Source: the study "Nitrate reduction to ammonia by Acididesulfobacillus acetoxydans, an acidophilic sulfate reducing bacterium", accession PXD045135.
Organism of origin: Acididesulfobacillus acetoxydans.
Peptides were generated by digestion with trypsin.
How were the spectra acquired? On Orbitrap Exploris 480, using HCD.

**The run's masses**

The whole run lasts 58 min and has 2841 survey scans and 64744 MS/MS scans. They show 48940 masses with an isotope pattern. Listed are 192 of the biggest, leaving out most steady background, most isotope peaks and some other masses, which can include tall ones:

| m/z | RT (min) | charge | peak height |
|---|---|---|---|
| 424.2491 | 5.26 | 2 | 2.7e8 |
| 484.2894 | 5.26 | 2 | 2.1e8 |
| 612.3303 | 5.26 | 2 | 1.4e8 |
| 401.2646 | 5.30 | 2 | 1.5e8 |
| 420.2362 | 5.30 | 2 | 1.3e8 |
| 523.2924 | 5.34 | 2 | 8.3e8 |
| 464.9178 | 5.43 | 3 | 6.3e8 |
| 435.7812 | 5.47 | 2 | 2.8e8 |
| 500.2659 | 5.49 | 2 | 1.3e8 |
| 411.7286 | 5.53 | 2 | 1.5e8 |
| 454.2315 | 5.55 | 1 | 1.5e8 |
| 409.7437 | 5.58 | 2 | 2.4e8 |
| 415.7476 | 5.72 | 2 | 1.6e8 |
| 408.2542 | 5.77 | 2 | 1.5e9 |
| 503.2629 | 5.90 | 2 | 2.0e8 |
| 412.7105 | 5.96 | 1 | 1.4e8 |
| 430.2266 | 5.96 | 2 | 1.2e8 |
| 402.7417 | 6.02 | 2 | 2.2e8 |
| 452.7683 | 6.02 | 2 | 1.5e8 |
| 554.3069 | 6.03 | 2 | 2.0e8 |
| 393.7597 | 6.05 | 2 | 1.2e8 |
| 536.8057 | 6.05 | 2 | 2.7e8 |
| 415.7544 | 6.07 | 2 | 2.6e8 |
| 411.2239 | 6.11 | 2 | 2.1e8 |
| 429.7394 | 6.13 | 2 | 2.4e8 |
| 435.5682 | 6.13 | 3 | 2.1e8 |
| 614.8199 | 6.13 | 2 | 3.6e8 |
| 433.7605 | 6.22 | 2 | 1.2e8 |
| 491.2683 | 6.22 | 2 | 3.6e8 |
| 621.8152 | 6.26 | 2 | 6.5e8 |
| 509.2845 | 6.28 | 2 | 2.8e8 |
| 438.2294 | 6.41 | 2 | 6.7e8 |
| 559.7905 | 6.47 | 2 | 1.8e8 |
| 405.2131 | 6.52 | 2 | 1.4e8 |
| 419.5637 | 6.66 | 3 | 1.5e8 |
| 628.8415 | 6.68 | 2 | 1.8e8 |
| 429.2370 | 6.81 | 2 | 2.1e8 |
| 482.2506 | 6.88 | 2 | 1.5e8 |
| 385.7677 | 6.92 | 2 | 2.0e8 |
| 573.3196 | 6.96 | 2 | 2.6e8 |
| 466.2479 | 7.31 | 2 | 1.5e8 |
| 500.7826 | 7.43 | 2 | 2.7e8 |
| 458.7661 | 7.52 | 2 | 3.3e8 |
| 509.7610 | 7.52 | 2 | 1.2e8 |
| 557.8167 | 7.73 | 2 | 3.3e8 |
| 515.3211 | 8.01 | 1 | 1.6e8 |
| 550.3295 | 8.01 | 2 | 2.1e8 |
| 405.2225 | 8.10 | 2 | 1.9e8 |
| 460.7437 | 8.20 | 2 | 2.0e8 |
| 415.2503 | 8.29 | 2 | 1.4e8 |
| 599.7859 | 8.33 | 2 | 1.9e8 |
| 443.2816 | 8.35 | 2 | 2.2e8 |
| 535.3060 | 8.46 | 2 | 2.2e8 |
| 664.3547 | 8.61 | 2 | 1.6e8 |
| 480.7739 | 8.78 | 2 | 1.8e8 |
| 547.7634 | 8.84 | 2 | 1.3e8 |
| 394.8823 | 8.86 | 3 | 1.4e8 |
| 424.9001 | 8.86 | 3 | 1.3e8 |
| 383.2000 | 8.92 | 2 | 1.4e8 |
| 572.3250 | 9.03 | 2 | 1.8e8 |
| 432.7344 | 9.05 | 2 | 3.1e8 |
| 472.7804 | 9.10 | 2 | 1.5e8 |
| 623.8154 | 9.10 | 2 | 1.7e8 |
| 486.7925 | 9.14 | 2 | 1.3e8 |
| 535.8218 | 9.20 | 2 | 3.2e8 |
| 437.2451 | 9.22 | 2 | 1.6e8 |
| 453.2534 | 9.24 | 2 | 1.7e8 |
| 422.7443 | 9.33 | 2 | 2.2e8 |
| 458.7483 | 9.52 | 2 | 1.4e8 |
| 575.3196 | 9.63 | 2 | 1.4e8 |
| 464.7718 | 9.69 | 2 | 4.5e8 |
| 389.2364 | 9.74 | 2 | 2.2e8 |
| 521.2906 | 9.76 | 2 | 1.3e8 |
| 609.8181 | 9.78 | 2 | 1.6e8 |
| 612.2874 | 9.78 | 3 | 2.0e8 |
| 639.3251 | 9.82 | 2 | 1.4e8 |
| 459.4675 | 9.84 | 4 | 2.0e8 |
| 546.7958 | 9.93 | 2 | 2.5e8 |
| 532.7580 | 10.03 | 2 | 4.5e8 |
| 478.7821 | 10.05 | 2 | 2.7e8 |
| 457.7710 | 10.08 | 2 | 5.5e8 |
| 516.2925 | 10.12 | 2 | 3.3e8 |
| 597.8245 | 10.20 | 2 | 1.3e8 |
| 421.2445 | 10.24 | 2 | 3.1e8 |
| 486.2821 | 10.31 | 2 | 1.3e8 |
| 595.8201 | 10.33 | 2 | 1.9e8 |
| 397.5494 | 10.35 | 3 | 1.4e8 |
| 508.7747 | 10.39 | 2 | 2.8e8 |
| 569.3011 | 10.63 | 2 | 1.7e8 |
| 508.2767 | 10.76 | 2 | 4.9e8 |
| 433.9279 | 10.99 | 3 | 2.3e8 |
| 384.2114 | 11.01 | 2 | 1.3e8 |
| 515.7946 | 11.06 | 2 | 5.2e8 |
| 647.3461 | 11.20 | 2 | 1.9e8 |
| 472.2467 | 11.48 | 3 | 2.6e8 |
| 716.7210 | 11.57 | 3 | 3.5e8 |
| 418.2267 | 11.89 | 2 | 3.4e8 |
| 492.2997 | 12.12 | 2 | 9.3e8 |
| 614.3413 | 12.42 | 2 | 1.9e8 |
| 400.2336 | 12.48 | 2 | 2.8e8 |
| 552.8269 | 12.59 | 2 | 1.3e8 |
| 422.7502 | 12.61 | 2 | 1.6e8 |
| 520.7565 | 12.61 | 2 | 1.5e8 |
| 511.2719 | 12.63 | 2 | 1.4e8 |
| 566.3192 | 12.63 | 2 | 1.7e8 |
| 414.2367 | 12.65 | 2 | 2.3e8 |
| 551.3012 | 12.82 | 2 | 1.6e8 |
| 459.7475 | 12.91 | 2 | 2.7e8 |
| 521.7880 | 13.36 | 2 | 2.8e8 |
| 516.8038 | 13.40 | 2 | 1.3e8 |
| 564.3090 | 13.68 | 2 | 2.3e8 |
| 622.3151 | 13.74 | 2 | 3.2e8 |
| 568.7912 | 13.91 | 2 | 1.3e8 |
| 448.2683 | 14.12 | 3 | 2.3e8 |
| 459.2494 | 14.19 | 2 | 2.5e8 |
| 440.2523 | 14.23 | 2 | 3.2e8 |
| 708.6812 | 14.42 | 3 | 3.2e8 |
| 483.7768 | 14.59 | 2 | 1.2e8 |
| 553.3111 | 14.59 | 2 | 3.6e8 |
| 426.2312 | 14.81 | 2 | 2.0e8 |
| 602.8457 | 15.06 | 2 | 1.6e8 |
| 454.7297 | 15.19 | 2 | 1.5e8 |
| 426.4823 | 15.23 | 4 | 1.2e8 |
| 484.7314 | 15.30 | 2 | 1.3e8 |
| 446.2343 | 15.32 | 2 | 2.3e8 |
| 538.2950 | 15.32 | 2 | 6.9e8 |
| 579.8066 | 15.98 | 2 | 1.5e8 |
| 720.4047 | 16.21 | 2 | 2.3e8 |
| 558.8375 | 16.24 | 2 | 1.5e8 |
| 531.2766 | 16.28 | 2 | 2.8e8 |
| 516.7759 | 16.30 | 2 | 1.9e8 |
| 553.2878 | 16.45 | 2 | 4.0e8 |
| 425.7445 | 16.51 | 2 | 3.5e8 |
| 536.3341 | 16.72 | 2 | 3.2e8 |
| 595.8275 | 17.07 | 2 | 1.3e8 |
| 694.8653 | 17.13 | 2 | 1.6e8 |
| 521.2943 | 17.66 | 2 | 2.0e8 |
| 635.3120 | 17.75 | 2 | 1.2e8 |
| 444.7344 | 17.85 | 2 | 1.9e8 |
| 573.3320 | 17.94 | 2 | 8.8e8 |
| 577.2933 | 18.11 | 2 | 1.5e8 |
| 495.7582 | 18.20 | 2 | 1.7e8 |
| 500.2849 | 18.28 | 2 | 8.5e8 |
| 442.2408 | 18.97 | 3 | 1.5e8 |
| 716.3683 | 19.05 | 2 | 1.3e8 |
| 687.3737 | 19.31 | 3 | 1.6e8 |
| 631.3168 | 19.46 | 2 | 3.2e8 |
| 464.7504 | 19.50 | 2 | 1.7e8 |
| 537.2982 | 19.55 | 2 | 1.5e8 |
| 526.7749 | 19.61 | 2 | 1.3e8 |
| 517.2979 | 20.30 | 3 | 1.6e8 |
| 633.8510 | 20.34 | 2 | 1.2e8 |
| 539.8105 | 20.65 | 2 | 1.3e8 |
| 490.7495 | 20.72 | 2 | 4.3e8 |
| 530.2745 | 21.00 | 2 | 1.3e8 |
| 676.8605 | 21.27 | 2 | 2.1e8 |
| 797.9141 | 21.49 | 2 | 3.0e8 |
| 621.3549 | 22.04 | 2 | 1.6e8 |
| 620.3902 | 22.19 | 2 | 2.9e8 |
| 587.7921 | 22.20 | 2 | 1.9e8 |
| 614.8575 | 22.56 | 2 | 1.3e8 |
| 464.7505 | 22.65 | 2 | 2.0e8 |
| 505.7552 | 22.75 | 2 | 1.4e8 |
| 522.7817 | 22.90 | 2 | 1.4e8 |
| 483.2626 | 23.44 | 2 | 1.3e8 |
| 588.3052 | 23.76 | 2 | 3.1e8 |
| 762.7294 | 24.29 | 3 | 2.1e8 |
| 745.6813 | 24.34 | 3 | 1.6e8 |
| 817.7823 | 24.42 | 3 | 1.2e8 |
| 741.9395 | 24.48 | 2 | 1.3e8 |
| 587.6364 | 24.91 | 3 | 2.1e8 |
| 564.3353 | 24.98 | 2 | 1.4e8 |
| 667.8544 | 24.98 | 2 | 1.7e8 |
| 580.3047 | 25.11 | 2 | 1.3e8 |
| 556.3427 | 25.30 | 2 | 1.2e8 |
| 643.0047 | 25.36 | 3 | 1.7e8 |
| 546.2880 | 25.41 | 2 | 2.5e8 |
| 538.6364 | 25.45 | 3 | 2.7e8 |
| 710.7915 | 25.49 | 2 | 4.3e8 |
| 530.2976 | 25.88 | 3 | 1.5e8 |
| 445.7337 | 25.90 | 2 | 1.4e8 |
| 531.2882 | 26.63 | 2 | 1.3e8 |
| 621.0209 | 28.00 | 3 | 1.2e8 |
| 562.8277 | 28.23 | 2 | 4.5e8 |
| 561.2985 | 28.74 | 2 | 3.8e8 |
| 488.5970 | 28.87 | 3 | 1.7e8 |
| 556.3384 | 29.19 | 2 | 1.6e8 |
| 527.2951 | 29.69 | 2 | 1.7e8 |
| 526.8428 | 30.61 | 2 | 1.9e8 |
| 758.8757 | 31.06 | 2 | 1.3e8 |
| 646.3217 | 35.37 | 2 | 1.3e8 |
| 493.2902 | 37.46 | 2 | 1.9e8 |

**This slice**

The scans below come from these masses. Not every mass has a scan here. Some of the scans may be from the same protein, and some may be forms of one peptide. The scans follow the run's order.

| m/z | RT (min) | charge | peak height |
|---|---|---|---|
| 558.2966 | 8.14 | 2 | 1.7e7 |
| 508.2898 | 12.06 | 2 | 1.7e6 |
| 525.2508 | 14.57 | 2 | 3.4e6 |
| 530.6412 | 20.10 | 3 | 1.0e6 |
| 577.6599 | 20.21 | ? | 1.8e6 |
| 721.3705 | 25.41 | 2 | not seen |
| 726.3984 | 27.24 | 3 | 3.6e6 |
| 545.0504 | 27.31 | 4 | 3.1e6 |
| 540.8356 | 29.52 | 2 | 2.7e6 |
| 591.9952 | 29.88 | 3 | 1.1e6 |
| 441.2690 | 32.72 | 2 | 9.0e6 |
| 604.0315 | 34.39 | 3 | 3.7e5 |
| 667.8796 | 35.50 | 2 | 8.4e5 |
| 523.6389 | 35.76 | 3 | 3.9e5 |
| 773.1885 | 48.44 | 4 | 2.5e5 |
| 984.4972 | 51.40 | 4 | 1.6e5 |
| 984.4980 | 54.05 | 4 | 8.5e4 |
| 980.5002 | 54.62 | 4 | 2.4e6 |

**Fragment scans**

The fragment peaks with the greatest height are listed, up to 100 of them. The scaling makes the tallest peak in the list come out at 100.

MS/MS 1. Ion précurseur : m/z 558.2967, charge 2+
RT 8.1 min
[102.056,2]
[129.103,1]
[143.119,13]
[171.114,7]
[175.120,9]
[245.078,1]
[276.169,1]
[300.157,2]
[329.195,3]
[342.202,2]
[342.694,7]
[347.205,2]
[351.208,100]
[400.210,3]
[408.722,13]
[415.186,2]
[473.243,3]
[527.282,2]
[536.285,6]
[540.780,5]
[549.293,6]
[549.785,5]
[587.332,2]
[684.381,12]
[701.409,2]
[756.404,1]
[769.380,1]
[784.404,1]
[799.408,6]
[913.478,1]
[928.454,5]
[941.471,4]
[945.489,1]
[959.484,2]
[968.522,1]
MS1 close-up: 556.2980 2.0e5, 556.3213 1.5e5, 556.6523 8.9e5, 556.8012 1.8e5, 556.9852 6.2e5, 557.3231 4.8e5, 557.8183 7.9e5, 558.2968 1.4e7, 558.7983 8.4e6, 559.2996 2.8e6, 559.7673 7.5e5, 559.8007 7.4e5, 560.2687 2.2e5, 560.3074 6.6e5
Ion assignments:
102.056 → imm E
143.119 → a2
171.114 → b2
175.120 → y1
245.078 → int ED
276.169 → y2
300.157 → b3
329.195 → y3-H2O
342.202 → y6-H2O++
342.694 → y6-NH3++
347.205 → y3
351.208 → y6++
400.210 → y7-NH3++
408.722 → y7++
415.186 → b4
473.243 → y8++
549.293 → prec-H2O++
549.785 → prec-NH3++
587.332 → y5-NH3
684.381 → y6-NH3
701.409 → y6
769.380 → b7
799.408 → y7-NH3
913.478 → a9
928.454 → y8-NH3
941.471 → b9
945.489 → y8
Candidate: GLEDPTRATR
Estimated probability: 99%
Runners-up: none

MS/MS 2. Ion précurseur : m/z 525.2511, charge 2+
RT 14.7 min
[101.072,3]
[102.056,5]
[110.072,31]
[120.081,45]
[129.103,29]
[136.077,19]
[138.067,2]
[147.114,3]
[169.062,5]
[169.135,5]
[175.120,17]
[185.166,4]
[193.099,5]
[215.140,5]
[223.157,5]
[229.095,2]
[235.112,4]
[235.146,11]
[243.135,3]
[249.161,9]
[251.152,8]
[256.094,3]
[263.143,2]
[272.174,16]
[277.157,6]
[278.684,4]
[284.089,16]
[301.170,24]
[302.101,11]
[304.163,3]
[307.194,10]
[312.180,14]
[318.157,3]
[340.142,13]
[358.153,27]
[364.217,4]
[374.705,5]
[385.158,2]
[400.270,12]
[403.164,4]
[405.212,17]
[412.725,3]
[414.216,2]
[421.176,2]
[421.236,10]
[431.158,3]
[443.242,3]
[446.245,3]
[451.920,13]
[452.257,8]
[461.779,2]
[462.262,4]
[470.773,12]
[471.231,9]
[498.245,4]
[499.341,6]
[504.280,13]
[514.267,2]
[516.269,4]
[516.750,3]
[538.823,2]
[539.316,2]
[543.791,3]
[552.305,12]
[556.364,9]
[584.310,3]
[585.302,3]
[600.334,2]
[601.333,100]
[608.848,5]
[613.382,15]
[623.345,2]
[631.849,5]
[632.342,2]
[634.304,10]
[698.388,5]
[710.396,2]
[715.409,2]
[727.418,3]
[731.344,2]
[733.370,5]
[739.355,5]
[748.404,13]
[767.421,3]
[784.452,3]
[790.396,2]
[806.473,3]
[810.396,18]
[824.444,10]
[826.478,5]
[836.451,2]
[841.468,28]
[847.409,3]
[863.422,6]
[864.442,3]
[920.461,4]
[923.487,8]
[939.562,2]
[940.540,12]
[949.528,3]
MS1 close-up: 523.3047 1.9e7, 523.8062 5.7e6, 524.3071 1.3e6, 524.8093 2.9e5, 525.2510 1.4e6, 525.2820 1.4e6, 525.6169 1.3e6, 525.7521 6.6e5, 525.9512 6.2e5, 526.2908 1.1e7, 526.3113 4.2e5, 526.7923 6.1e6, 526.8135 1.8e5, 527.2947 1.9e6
Ion assignments:
102.056 → a1
120.081 → imm F
169.062 → b2-H2O
175.120 → y1
284.089 → b3-H2O
301.170 → y5++
302.101 → b3
304.163 → y2
374.705 → y6++
405.212 → y3
431.158 → b4-H2O
504.280 → y4
584.310 → y5-NH3
601.333 → y5
748.404 → y6
863.422 → y7
920.461 → y8
Candidate: EGDFPVTER
Estimated probability: 99%
Runners-up: none
Looks chimeric with: GYHLYVGGNGGVKPR, charge 3, m/z 525.28; its peaks: y2 272.174, b3 358.153, y3 400.270, y4 499.341, y6 613.382, b5 634.304, b6 733.370, b7 790.396, y9 841.468, b8 847.409, y10 940.540

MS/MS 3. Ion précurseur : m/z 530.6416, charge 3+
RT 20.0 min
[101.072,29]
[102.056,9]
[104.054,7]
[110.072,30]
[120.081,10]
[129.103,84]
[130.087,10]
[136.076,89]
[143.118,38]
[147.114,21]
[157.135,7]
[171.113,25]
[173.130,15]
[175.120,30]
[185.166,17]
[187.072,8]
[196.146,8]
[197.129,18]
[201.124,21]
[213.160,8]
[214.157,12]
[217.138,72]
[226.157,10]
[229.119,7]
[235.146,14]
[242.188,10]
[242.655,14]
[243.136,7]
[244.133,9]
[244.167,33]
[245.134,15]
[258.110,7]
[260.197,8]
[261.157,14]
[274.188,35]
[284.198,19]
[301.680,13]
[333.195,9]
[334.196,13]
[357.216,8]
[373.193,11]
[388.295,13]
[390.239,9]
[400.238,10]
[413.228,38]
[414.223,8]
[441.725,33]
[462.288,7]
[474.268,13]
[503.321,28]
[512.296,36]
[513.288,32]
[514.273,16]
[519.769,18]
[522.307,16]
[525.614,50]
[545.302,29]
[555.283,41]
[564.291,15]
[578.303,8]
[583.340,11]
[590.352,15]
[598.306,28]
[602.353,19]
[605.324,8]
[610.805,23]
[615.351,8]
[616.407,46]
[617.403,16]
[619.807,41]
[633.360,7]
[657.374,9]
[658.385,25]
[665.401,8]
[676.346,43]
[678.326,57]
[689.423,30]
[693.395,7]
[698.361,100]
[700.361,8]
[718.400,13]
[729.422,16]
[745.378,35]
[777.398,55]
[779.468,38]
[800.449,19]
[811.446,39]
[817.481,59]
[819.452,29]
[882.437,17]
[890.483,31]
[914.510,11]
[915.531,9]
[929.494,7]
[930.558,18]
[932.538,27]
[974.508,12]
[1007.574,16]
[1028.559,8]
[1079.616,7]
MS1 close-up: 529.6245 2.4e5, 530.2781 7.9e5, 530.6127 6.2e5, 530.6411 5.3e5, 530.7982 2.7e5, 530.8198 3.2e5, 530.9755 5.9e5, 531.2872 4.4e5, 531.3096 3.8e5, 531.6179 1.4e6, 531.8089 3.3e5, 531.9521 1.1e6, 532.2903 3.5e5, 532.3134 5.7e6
Ion assignments:
101.072 → imm Q
129.103 → y1-H2O
130.087 → y1-NH3
136.076 → imm Y
147.114 → y1
242.188 → y2-H2O
260.197 → y2
357.216 → int IDK
388.295 → y3
390.239 → y6++
413.228 → b3
503.321 → y4
512.296 → b4
583.340 → b5
616.407 → y5
698.361 → b6
779.468 → y6
811.446 → b7
974.508 → b8
1007.574 → y8
Candidate: RQQVADLYIDKLK
Estimated probability: 99%
Runners-up: none

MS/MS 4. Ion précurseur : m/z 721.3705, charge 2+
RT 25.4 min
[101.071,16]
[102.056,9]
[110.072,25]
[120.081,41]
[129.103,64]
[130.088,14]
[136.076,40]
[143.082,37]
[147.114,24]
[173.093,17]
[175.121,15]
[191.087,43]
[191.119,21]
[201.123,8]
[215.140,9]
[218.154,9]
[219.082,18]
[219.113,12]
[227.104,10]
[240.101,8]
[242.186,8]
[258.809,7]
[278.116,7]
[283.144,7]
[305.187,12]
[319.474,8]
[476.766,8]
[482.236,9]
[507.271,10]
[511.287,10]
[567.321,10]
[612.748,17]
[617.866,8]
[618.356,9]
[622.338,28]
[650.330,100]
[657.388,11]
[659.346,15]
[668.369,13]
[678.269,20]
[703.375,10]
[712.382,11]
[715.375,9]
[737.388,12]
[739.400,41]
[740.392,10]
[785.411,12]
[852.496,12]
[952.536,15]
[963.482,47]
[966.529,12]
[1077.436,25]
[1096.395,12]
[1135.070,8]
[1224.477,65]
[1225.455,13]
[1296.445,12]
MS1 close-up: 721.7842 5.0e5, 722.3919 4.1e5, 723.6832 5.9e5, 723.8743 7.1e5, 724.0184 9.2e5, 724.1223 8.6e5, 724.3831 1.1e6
Ion assignments:
101.071 → imm Q
102.056 → imm E
120.081 → imm F
129.103 → y1-H2O
130.088 → y1-NH3
136.076 → imm Y
147.114 → y1
191.119 → a2
219.113 → b2
305.187 → y3
567.321 → y5
668.369 → y6
712.382 → prec-H2O++
739.400 → y7
852.496 → y8
966.529 → y9
Candidate: AFEQNIATYVGTK
Estimated probability: 99%
Runners-up: none

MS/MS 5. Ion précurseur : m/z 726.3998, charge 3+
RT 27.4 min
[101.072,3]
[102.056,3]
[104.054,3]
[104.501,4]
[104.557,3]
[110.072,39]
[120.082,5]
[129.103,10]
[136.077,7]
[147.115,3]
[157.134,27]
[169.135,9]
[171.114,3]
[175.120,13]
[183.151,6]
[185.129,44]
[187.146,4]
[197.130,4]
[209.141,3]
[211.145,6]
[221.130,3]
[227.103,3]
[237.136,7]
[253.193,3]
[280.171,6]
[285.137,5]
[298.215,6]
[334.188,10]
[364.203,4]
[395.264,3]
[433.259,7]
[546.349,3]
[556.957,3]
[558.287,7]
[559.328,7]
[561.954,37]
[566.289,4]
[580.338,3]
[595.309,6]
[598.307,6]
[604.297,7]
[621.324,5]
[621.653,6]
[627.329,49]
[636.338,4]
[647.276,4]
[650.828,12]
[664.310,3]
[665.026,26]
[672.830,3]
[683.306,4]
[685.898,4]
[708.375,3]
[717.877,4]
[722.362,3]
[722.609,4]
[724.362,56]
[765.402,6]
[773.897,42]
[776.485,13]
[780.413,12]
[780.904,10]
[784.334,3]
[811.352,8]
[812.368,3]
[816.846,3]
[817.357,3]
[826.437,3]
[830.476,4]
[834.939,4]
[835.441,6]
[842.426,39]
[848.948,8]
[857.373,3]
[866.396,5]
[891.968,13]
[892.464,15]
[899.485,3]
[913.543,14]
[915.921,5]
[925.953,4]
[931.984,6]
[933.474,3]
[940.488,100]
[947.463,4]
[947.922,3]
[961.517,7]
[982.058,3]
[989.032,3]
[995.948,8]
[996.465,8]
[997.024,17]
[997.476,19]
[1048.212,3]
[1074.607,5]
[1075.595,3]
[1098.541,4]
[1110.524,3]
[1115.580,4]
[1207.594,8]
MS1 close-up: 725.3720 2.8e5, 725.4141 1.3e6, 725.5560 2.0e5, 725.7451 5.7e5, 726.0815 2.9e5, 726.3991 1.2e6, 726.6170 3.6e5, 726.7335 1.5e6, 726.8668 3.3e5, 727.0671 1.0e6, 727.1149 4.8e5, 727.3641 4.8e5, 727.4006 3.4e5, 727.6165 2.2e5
Ion assignments:
101.072 → imm Q
102.056 → imm E
104.054 → imm M
110.072 → imm H
120.082 → imm F
157.134 → a2
169.135 → int PV-CO
175.120 → y1
183.151 → int LP-CO
185.129 → b2
197.130 → int PV
209.141 → int VH-CO
211.145 → int LP
237.136 → int VH
280.171 → y4++
298.215 → b3
334.188 → int PVH
395.264 → b4
433.259 → int PVHV
558.287 → y9++
559.328 → y4
580.338 → b11++
627.329 → y16+++
650.828 → y11++
665.026 → y17+++
724.362 → y12++
773.897 → y13++
842.426 → y14++
891.968 → y15++
892.464 → y15++ isotope
931.984 → y16-NH3++
940.488 → y16++
997.024 → y17++
1098.541 → y9-NH3
Candidate: AILPVHVFGQPVNMDEVRR
Estimated probability: 99%
Runners-up: none

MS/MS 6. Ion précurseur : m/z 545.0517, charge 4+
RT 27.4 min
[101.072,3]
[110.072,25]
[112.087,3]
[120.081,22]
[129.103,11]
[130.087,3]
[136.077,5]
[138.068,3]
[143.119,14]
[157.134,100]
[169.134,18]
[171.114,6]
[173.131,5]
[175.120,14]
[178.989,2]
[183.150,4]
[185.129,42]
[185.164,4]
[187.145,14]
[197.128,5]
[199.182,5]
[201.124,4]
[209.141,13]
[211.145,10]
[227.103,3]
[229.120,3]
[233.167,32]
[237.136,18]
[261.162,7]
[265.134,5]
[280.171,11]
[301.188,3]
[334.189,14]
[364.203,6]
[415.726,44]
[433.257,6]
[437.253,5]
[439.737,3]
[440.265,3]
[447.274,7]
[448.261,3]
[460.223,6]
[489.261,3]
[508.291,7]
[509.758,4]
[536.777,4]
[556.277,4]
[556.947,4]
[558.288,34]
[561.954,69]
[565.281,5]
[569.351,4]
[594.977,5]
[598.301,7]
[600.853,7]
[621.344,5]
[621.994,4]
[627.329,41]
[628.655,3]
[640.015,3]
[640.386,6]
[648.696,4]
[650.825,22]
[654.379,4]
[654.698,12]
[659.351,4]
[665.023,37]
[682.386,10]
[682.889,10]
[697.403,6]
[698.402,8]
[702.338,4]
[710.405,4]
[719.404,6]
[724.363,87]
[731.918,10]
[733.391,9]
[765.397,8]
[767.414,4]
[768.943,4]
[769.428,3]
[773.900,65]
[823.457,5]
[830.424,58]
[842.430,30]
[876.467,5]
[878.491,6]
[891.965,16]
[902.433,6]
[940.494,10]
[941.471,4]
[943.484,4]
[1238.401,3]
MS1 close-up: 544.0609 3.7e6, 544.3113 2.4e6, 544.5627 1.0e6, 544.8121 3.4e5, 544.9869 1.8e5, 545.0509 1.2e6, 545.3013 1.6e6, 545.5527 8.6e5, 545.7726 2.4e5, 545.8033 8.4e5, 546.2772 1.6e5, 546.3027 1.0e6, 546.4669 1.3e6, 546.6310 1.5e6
The same neutral mass as scan 5, at another charge and at about the same time. Recurring here: that scan's y11++, y12++, y13++, y14++, y15++, y16++, y16+++ and y17+++.
Ion assignments:
101.072 → imm Q
110.072 → imm H
112.087 → imm R-NH3
120.081 → imm F
157.134 → a2
169.134 → int PV-CO
175.120 → y1
183.150 → int LP-CO
185.129 → b2
197.128 → int PV
201.124 → int EV-CO
209.141 → int VH-CO
211.145 → int LP
229.120 → int EV
237.136 → int VH
280.171 → y4++
334.189 → int PVH
433.257 → int PVHV
447.274 → int LPVH
460.223 → y7++
509.758 → y8++
558.288 → y9++
561.954 → y14+++
594.977 → y15+++
627.329 → y16+++
650.825 → y11++
665.023 → y17+++
724.363 → y12++
773.900 → y13++
842.430 → y14++
891.965 → y15++
940.494 → y16++
Candidate: AILPVHVFGQPVNMDEVRR
Estimated probability: 99%
Runners-up: none

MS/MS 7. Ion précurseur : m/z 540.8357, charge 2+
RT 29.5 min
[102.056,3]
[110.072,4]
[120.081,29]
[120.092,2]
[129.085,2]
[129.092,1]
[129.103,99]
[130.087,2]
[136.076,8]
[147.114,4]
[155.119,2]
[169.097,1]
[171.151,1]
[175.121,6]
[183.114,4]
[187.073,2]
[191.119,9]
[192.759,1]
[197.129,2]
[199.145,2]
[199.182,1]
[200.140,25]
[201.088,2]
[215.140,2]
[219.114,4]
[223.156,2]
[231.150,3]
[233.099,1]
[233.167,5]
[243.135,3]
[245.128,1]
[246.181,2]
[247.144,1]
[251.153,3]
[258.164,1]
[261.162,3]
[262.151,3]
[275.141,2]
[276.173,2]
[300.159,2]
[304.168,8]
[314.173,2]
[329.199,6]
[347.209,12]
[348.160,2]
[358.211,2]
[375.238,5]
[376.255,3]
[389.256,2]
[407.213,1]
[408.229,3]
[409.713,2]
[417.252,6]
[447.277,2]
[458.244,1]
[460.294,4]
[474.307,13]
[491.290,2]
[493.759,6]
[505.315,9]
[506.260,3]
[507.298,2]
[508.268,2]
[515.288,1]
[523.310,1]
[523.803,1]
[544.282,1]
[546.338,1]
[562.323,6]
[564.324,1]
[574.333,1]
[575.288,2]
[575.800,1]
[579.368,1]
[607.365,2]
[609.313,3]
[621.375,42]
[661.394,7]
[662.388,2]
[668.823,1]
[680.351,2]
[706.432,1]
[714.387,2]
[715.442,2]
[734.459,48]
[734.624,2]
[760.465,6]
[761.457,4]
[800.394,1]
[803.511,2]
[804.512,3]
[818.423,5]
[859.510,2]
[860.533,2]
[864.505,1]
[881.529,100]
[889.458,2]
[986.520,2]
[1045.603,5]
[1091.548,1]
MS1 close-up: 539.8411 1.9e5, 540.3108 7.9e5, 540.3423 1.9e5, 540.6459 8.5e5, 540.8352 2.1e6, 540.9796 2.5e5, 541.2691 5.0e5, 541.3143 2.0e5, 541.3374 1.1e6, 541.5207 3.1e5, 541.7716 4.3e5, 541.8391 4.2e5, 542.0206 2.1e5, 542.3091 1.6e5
Ion assignments:
120.081 → imm F
175.121 → y1
183.114 → b2-NH3
200.140 → b2
233.167 → int FL-CO
245.128 → y2-NH3
247.144 → int FV
261.162 → int FL
262.151 → y2
276.173 → int KF
329.199 → b3-H2O
347.209 → b3
358.211 → y3-NH3
375.238 → y3
389.256 → int KFL
408.229 → int FLF
460.294 → b4
474.307 → y4
505.315 → y8++
507.298 → int FLFV
579.368 → a5
607.365 → b5
621.375 → y5
706.432 → b6
734.459 → y6
864.505 → y7-NH3
881.529 → y7
Candidate: AKFLFVLSR
Estimated probability: 99%
Runners-up: none
Looks chimeric with: FAELLGEVVVADTKK, charge 3, m/z 540.31; its peaks: y1 147.114, b2 219.114, b3 348.160, y3 376.255, y5 562.323, y6 661.394, y7 760.465

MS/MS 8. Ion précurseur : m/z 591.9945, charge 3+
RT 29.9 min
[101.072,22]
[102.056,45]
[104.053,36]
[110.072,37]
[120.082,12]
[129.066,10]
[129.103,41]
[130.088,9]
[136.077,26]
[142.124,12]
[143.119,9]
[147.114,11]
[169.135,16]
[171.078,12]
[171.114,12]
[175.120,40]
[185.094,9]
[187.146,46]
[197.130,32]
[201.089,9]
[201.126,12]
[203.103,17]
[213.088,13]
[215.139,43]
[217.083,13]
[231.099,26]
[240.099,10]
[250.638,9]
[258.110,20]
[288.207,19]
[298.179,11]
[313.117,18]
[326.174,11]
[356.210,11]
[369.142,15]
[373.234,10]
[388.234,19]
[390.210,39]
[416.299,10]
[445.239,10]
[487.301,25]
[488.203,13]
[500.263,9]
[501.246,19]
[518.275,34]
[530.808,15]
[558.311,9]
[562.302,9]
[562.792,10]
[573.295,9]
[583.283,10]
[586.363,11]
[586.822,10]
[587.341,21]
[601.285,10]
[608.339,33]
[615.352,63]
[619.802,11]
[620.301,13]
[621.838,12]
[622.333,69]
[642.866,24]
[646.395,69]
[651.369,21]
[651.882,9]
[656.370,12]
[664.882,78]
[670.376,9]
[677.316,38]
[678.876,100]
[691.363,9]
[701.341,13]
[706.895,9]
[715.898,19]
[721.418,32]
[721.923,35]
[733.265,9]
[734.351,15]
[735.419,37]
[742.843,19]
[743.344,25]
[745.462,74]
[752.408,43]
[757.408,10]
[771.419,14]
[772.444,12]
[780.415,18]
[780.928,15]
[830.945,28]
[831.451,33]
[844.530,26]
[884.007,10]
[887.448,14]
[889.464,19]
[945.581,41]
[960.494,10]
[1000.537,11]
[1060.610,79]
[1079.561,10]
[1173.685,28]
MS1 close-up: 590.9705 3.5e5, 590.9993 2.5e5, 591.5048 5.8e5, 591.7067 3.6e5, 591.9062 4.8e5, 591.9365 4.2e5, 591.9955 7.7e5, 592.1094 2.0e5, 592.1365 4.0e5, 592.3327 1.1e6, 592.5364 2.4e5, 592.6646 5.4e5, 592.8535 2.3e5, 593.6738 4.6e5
Ion assignments:
101.072 → imm Q
102.056 → imm E
175.120 → y1
187.146 → a2
197.130 → b2-H2O
215.139 → b2
326.174 → b3-H2O
373.234 → y6++
416.299 → y3
488.203 → int TEEQ
530.808 → y9++
573.295 → a5
583.283 → b5-H2O
587.341 → y10++
601.285 → b5
642.866 → y11-NH3++
646.395 → y5
651.369 → y11++
706.895 → y12-H2O++
715.898 → y12++
745.462 → y6
771.419 → y13-H2O++
780.415 → y13++
830.945 → y14++
831.451 → y14++ isotope
844.530 → y7
945.581 → y8
1060.610 → y9
1173.685 → y10
Candidate: ITEEQIDTVVTEIKR
Estimated probability: 99%
Runners-up: none

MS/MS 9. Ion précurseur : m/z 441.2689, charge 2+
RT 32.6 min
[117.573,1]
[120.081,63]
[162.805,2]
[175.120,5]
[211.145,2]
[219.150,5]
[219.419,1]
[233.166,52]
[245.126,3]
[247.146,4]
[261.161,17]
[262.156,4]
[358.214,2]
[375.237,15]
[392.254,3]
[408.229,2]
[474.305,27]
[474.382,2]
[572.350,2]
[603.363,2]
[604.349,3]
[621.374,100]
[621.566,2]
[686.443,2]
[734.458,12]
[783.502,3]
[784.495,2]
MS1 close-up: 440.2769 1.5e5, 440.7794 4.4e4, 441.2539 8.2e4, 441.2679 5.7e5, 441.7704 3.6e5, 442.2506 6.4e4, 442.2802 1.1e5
Compared with scan 7, the neutral mass is about 199.13 Da lighter. Recurring here: scan 7's y1, y3, y4, y5 and y6. Shifted by that mass: scan 7's b4 to 261.161 (b2 here), b5 to 408.229 (b3 here).
Ion assignments:
120.081 → imm F
175.120 → y1
219.150 → int FV-CO
233.166 → a2
245.126 → y2-NH3
247.146 → int FV
261.161 → b2
358.214 → y3-NH3
375.237 → y3
408.229 → b3
474.305 → y4
603.363 → y5-H2O
604.349 → y5-NH3
621.374 → y5
734.458 → y6
Candidate: FLFVLSR
Estimated probability: 99%
Runners-up: none

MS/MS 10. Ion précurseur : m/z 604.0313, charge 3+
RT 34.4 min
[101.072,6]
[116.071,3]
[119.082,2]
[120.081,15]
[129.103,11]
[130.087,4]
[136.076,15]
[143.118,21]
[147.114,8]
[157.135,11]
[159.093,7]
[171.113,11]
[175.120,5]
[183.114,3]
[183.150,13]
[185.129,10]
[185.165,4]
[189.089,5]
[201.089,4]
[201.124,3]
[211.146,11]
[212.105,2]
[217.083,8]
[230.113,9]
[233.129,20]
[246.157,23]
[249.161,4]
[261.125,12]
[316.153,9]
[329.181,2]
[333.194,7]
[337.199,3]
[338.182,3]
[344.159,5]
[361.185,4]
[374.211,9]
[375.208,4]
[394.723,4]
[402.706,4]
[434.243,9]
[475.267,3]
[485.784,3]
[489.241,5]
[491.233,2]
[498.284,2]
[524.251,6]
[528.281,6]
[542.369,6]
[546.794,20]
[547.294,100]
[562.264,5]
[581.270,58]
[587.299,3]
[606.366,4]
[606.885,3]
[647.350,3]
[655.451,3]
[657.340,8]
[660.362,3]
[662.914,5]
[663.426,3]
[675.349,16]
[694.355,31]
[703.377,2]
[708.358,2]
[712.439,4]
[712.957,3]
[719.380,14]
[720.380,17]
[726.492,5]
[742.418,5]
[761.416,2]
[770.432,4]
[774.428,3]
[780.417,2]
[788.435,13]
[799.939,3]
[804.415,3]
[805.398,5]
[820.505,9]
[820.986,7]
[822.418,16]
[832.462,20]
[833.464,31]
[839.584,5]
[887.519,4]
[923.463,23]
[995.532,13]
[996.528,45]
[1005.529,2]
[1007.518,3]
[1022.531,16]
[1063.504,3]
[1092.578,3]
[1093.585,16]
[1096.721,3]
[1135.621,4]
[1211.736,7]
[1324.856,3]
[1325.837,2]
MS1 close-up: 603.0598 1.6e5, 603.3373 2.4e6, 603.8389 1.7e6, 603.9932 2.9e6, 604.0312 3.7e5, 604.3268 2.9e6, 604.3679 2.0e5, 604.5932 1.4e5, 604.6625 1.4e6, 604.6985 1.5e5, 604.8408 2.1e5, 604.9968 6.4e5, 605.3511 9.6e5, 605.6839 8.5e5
Ion assignments:
129.103 → y1-H2O
130.087 → y1-NH3
143.118 → a2
147.114 → y1
171.113 → b2
542.369 → y5
606.366 → y12++
655.451 → y6
662.914 → y13++
712.439 → y14++
726.492 → y7
839.584 → y8
1096.721 → y11
1211.736 → y12
Candidate: AVSEVLDSGLLALGPKLK
Estimated probability: 90%
Runners-up: none
Looks chimeric with: IASGAQFIVTQLGYDAR, charge 3, m/z 603.99; its peaks: y1 175.120, b2 185.129, y2 246.157, b4 329.181, y3 361.185, y4 524.251, b6 528.281, y5 581.270, b7 675.349, y6 694.355, b8 788.435, y7 822.418, y8 923.463, y9 1022.531, y10 1135.621

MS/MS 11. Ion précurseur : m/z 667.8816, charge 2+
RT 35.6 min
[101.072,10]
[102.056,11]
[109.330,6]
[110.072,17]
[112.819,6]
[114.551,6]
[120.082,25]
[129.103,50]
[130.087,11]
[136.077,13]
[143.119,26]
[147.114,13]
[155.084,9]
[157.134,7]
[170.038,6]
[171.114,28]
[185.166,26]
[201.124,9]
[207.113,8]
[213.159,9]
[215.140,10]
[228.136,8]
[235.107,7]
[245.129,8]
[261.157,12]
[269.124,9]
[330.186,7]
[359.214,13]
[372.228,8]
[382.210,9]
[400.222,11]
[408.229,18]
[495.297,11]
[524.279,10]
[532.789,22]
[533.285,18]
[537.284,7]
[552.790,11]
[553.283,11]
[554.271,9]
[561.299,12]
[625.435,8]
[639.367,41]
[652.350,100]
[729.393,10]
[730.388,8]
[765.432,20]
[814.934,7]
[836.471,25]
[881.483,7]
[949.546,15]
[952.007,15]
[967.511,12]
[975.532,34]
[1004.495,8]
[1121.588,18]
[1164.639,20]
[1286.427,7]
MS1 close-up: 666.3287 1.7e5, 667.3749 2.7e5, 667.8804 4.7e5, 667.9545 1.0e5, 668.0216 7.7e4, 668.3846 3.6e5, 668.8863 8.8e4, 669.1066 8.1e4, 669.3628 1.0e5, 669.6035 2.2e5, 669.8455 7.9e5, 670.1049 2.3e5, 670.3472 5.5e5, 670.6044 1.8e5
Ion assignments:
120.082 → imm F
129.103 → y1-H2O
130.087 → y1-NH3
143.119 → a2
147.114 → y1
171.114 → b2
228.136 → b3
261.157 → y2
408.229 → y3
537.284 → y4-H2O
652.350 → y5
765.432 → y6
836.471 → y7
949.546 → y8
1164.639 → y11
Candidate: VAGGTLAIPFFNK
Estimated probability: 99%
Runners-up: none

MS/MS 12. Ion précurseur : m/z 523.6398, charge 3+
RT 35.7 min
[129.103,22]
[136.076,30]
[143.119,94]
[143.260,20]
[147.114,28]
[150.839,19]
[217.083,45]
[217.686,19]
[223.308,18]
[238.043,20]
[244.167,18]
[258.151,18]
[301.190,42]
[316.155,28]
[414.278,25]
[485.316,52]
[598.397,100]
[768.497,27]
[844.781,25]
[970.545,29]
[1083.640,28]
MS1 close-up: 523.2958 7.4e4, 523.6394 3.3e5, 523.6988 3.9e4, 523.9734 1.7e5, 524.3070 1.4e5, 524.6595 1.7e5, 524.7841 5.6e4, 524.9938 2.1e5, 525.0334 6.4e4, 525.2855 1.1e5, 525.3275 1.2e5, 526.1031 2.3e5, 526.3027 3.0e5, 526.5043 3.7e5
Compared with scan 10, the neutral mass is about 241.17 Da lighter. The peaks in common include that scan's y1. Moved by the same mass: scan 10's y5 to 301.190 (y3 here), y6 to 414.278 (y4 here), y7 to 485.316 (y5 here), y8 to 598.397 (y6 here), y12 to 970.545 (y10 here).
Ion assignments:
129.103 → y1-H2O
143.119 → a2
147.114 → y1
217.083 → int SE
244.167 → y2
258.151 → b3
301.190 → y3
316.155 → int VSE
414.278 → y4
485.316 → y5
598.397 → y6
768.497 → y8
970.545 → y10
1083.640 → y11
Candidate: AVSEVLDSGLLALGPK
Estimated probability: 99%
Runners-up: none

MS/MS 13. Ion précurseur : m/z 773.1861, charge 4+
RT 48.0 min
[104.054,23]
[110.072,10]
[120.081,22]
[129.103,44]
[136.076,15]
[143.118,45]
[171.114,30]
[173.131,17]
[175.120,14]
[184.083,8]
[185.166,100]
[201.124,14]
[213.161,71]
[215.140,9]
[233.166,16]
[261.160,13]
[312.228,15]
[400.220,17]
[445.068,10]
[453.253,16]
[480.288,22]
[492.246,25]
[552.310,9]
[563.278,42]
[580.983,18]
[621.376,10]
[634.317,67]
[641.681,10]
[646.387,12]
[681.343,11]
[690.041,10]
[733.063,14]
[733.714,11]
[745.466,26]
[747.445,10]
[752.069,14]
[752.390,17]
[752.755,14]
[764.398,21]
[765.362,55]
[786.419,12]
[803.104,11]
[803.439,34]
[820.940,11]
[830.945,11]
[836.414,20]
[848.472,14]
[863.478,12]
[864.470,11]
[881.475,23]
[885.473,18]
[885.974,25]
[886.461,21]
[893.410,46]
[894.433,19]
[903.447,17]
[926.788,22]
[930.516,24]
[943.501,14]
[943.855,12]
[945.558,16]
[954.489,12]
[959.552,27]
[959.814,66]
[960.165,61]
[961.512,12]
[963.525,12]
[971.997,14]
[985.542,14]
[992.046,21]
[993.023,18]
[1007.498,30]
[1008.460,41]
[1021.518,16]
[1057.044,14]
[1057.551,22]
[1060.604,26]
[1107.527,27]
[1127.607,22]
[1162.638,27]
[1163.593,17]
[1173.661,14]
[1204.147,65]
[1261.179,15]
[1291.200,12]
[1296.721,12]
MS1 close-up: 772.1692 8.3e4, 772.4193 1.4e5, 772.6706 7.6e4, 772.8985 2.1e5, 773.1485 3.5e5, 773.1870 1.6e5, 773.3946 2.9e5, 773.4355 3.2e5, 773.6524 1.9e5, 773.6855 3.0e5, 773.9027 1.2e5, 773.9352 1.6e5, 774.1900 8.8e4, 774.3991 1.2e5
Relative to scan 8, the neutral mass is about 1315.75 Da heavier. Recurring here: scan 8's y1, y5, y6, y9, y10 and y14++.
Ion assignments:
120.081 → imm F
143.118 → a2
171.114 → b2
175.120 → y1
552.310 → b7-H2O
646.387 → y5
745.466 → y6
803.104 → y20+++
830.945 → y14++
864.470 → y22+++
885.974 → b17-H2O++
886.461 → b17-NH3++
945.558 → y8
1060.604 → y9
1173.661 → y10
1204.147 → y20++
Candidate: VAGGTLAIPFFNKITEEQIDTVVTEIKR
Estimated probability: 90%
Runners-up: none
Looks chimeric with: IVVAYDKTGKPITTHDLEVDGAMAAWMR, charge 4, m/z 772.90; its peaks: b2 213.161, b3 312.228, y4 563.278, y5 634.317, y8 893.410

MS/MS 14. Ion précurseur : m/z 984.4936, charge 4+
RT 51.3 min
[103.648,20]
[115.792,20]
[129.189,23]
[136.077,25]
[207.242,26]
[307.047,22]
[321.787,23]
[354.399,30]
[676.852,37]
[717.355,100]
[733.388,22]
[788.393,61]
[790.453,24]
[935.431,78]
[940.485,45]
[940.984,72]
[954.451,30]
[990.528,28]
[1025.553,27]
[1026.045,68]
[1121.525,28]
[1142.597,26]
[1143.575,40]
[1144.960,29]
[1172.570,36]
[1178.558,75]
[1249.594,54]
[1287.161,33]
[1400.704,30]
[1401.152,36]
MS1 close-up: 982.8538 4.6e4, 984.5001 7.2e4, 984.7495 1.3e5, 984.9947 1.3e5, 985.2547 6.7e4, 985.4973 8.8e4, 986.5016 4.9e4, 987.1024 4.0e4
Ion assignments:
136.077 → imm Y
676.852 → b12++
717.355 → y7
733.388 → b13++
788.393 → y8
935.431 → y9
940.485 → b17++
940.984 → b17++ isotope
1025.553 → b19++
1121.525 → y11
1142.597 → b21++
1178.558 → y12
1249.594 → y13
1287.161 → b24++
Candidate: VAKEQGHEVNIFLLDDAVAYAMTGLAGSVM(ox)APTGDTAR
Estimated probability: 90%
Runners-up: none

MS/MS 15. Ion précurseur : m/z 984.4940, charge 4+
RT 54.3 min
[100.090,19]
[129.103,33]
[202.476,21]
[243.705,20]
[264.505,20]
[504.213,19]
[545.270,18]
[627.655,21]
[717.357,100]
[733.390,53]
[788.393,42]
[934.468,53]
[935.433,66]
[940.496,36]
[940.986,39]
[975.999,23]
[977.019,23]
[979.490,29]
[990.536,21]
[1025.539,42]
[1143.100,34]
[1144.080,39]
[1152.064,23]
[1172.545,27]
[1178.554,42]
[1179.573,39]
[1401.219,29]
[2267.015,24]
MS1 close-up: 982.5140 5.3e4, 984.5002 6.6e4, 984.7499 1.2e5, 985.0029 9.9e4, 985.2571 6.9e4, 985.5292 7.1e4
Same precursor as scan 14, but 3 min later. Recurring here: scan 14's b19++, y7, y8, y9 and y12.
Ion assignments:
717.357 → y7
788.393 → y8
935.433 → y9
1025.539 → b19++
1178.554 → y12
Candidate: VAKEQGHEVNIFLLDDAVAYAMTGLAGSVM(ox)APTGDTAR
Estimated probability: 60%
Runners-up: none

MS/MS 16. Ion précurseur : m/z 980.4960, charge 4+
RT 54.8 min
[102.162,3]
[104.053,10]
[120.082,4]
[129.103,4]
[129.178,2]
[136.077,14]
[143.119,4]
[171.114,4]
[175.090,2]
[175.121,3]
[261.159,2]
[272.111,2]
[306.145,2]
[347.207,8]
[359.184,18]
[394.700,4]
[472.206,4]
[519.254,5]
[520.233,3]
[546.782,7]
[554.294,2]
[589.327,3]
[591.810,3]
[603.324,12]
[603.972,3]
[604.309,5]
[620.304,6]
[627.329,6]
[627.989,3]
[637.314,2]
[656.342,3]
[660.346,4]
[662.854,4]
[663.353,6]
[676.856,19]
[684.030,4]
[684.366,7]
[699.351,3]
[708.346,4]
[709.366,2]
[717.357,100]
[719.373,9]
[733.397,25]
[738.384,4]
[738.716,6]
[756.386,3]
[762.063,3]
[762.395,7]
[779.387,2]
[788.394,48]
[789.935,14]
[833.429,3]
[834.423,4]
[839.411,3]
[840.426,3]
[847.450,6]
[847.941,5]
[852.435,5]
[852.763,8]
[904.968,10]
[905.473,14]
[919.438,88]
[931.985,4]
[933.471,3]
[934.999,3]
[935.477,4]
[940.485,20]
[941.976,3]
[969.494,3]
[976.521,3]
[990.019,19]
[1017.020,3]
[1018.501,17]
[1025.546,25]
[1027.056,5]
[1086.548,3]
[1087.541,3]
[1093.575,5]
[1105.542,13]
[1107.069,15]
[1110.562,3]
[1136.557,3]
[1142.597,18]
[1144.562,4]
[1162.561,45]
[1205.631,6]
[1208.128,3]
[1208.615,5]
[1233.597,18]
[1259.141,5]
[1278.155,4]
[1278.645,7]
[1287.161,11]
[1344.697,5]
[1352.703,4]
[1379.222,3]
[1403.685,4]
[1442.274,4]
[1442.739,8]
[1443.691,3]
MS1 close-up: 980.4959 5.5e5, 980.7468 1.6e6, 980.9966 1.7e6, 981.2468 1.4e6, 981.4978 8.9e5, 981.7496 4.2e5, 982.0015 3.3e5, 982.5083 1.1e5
Relative to scan 14, this peptide measures about 15.99 Da lighter. The peaks in common include that scan's b12++, b13++, b17++, b19++, b21++, b24++, y7 and y8. Moved by the same mass: scan 14's y9 to 919.438, y11 to 1105.542, y12 to 1162.561, y13 to 1233.597.
Ion assignments:
104.053 → imm M
120.082 → imm F
136.077 → imm Y
143.119 → a2
171.114 → b2
175.121 → y1
261.159 → int IF
306.145 → int AYA
347.207 → y3
359.184 → y7++
394.700 → y8++
472.206 → int PTGDT
519.254 → y5
546.782 → b10++
603.324 → b11++
620.304 → y6
627.329 → b17+++
660.346 → b18+++
676.856 → b12++
684.030 → b19+++
684.366 → b19+++ isotope
699.351 → y7-H2O
717.357 → y7
733.397 → b13++
738.384 → b20+++
738.716 → b20+++ isotope
762.063 → b21+++
762.395 → b21+++ isotope
788.394 → y8
789.935 → b14++
839.411 → b23+++
847.450 → b15++
904.968 → b16++
905.473 → b16++ isotope
919.438 → y9
931.985 → b17-NH3++
940.485 → b17++
990.019 → b18++
1017.020 → b19-NH3++
1018.501 → y10
1025.546 → b19++
1087.541 → y11-H2O
1105.542 → y11
1107.069 → b20++
1142.597 → b21++
1144.562 → y12-H2O
1162.561 → y12
1205.631 → b11
1208.128 → b22++
1233.597 → y13
1278.155 → b24-H2O++
1278.645 → b24-NH3++
1287.161 → b24++
1352.703 → b12
1379.222 → b26++
1403.685 → y15
1442.739 → b28-NH3++
Candidate: VAKEQGHEVNIFLLDDAVAYAMTGLAGSVMAPTGDTAR
Estimated probability: 99%
Runners-up: none

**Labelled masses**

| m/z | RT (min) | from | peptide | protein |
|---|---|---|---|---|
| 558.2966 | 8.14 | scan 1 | GLEDPTRATR | DsrE protein (A0A8S0VXC0) |
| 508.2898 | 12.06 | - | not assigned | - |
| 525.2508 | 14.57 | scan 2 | EGDFPVTER | DegT/DnrJ/EryC1/StrS aminotransferase family (A0A8S0W5I1) |
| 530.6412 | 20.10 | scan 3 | RQQVADLYIDKLK | DegT/DnrJ/EryC1/StrS aminotransferase family (A0A8S0W5I1) |
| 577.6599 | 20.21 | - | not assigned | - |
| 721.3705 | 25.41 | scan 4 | AFEQNIATYVGTK | DegT/DnrJ/EryC1/StrS aminotransferase family (A0A8S0W5I1) |
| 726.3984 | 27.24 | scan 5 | AILPVHVFGQPVNMDEVRR | DegT/DnrJ/EryC1/StrS aminotransferase family (A0A8S0W5I1) |
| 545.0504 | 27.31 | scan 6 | AILPVHVFGQPVNMDEVRR | DegT/DnrJ/EryC1/StrS aminotransferase family (A0A8S0W5I1) |
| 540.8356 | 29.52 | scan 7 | AKFLFVLSR | DsrE protein (A0A8S0VXC0) |
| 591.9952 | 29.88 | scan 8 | ITEEQIDTVVTEIKR | DegT/DnrJ/EryC1/StrS aminotransferase family (A0A8S0W5I1) |
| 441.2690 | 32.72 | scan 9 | FLFVLSR | DsrE protein (A0A8S0VXC0) |
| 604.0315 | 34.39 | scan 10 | AVSEVLDSGLLALGPKLK | DegT/DnrJ/EryC1/StrS aminotransferase family (A0A8S0W5I1) |
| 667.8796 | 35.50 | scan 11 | VAGGTLAIPFFNK | DegT/DnrJ/EryC1/StrS aminotransferase family (A0A8S0W5I1) |
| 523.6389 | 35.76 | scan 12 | AVSEVLDSGLLALGPK | DegT/DnrJ/EryC1/StrS aminotransferase family (A0A8S0W5I1) |
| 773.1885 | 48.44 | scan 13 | VAGGTLAIPFFNKITEEQIDTVVTEIKR | DegT/DnrJ/EryC1/StrS aminotransferase family (A0A8S0W5I1) |
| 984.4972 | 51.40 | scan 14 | VAKEQGHEVNIFLLDDAVAYAMTGLAGSVM(ox)APTGDTAR | DsrE protein (A0A8S0VXC0) |
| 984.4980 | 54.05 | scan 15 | VAKEQGHEVNIFLLDDAVAYAMTGLAGSVM(ox)APTGDTAR (uncertain) | DsrE protein (A0A8S0VXC0), if the peptide is right |
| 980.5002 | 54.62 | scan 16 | VAKEQGHEVNIFLLDDAVAYAMTGLAGSVMAPTGDTAR | DsrE protein (A0A8S0VXC0) |

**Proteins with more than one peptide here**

- Scans 1, 7, 9, 14 and 16: 4 peptides of DsrE protein (DEACI_2431, A0A8S0VXC0). These scans cover residues 2-20 and 27-64 of its 118 residues. Scan 15 may belong here too.
- Scans 2, 3, 4, 5, 6, 8, 10, 11, 12 and 13: 9 peptides of DegT/DnrJ/EryC1/StrS aminotransferase family (DEACI_2080, A0A8S0W5I1). These scans cover residues 16-46, 121-139, 249-261 and 327-363 of its 385 residues.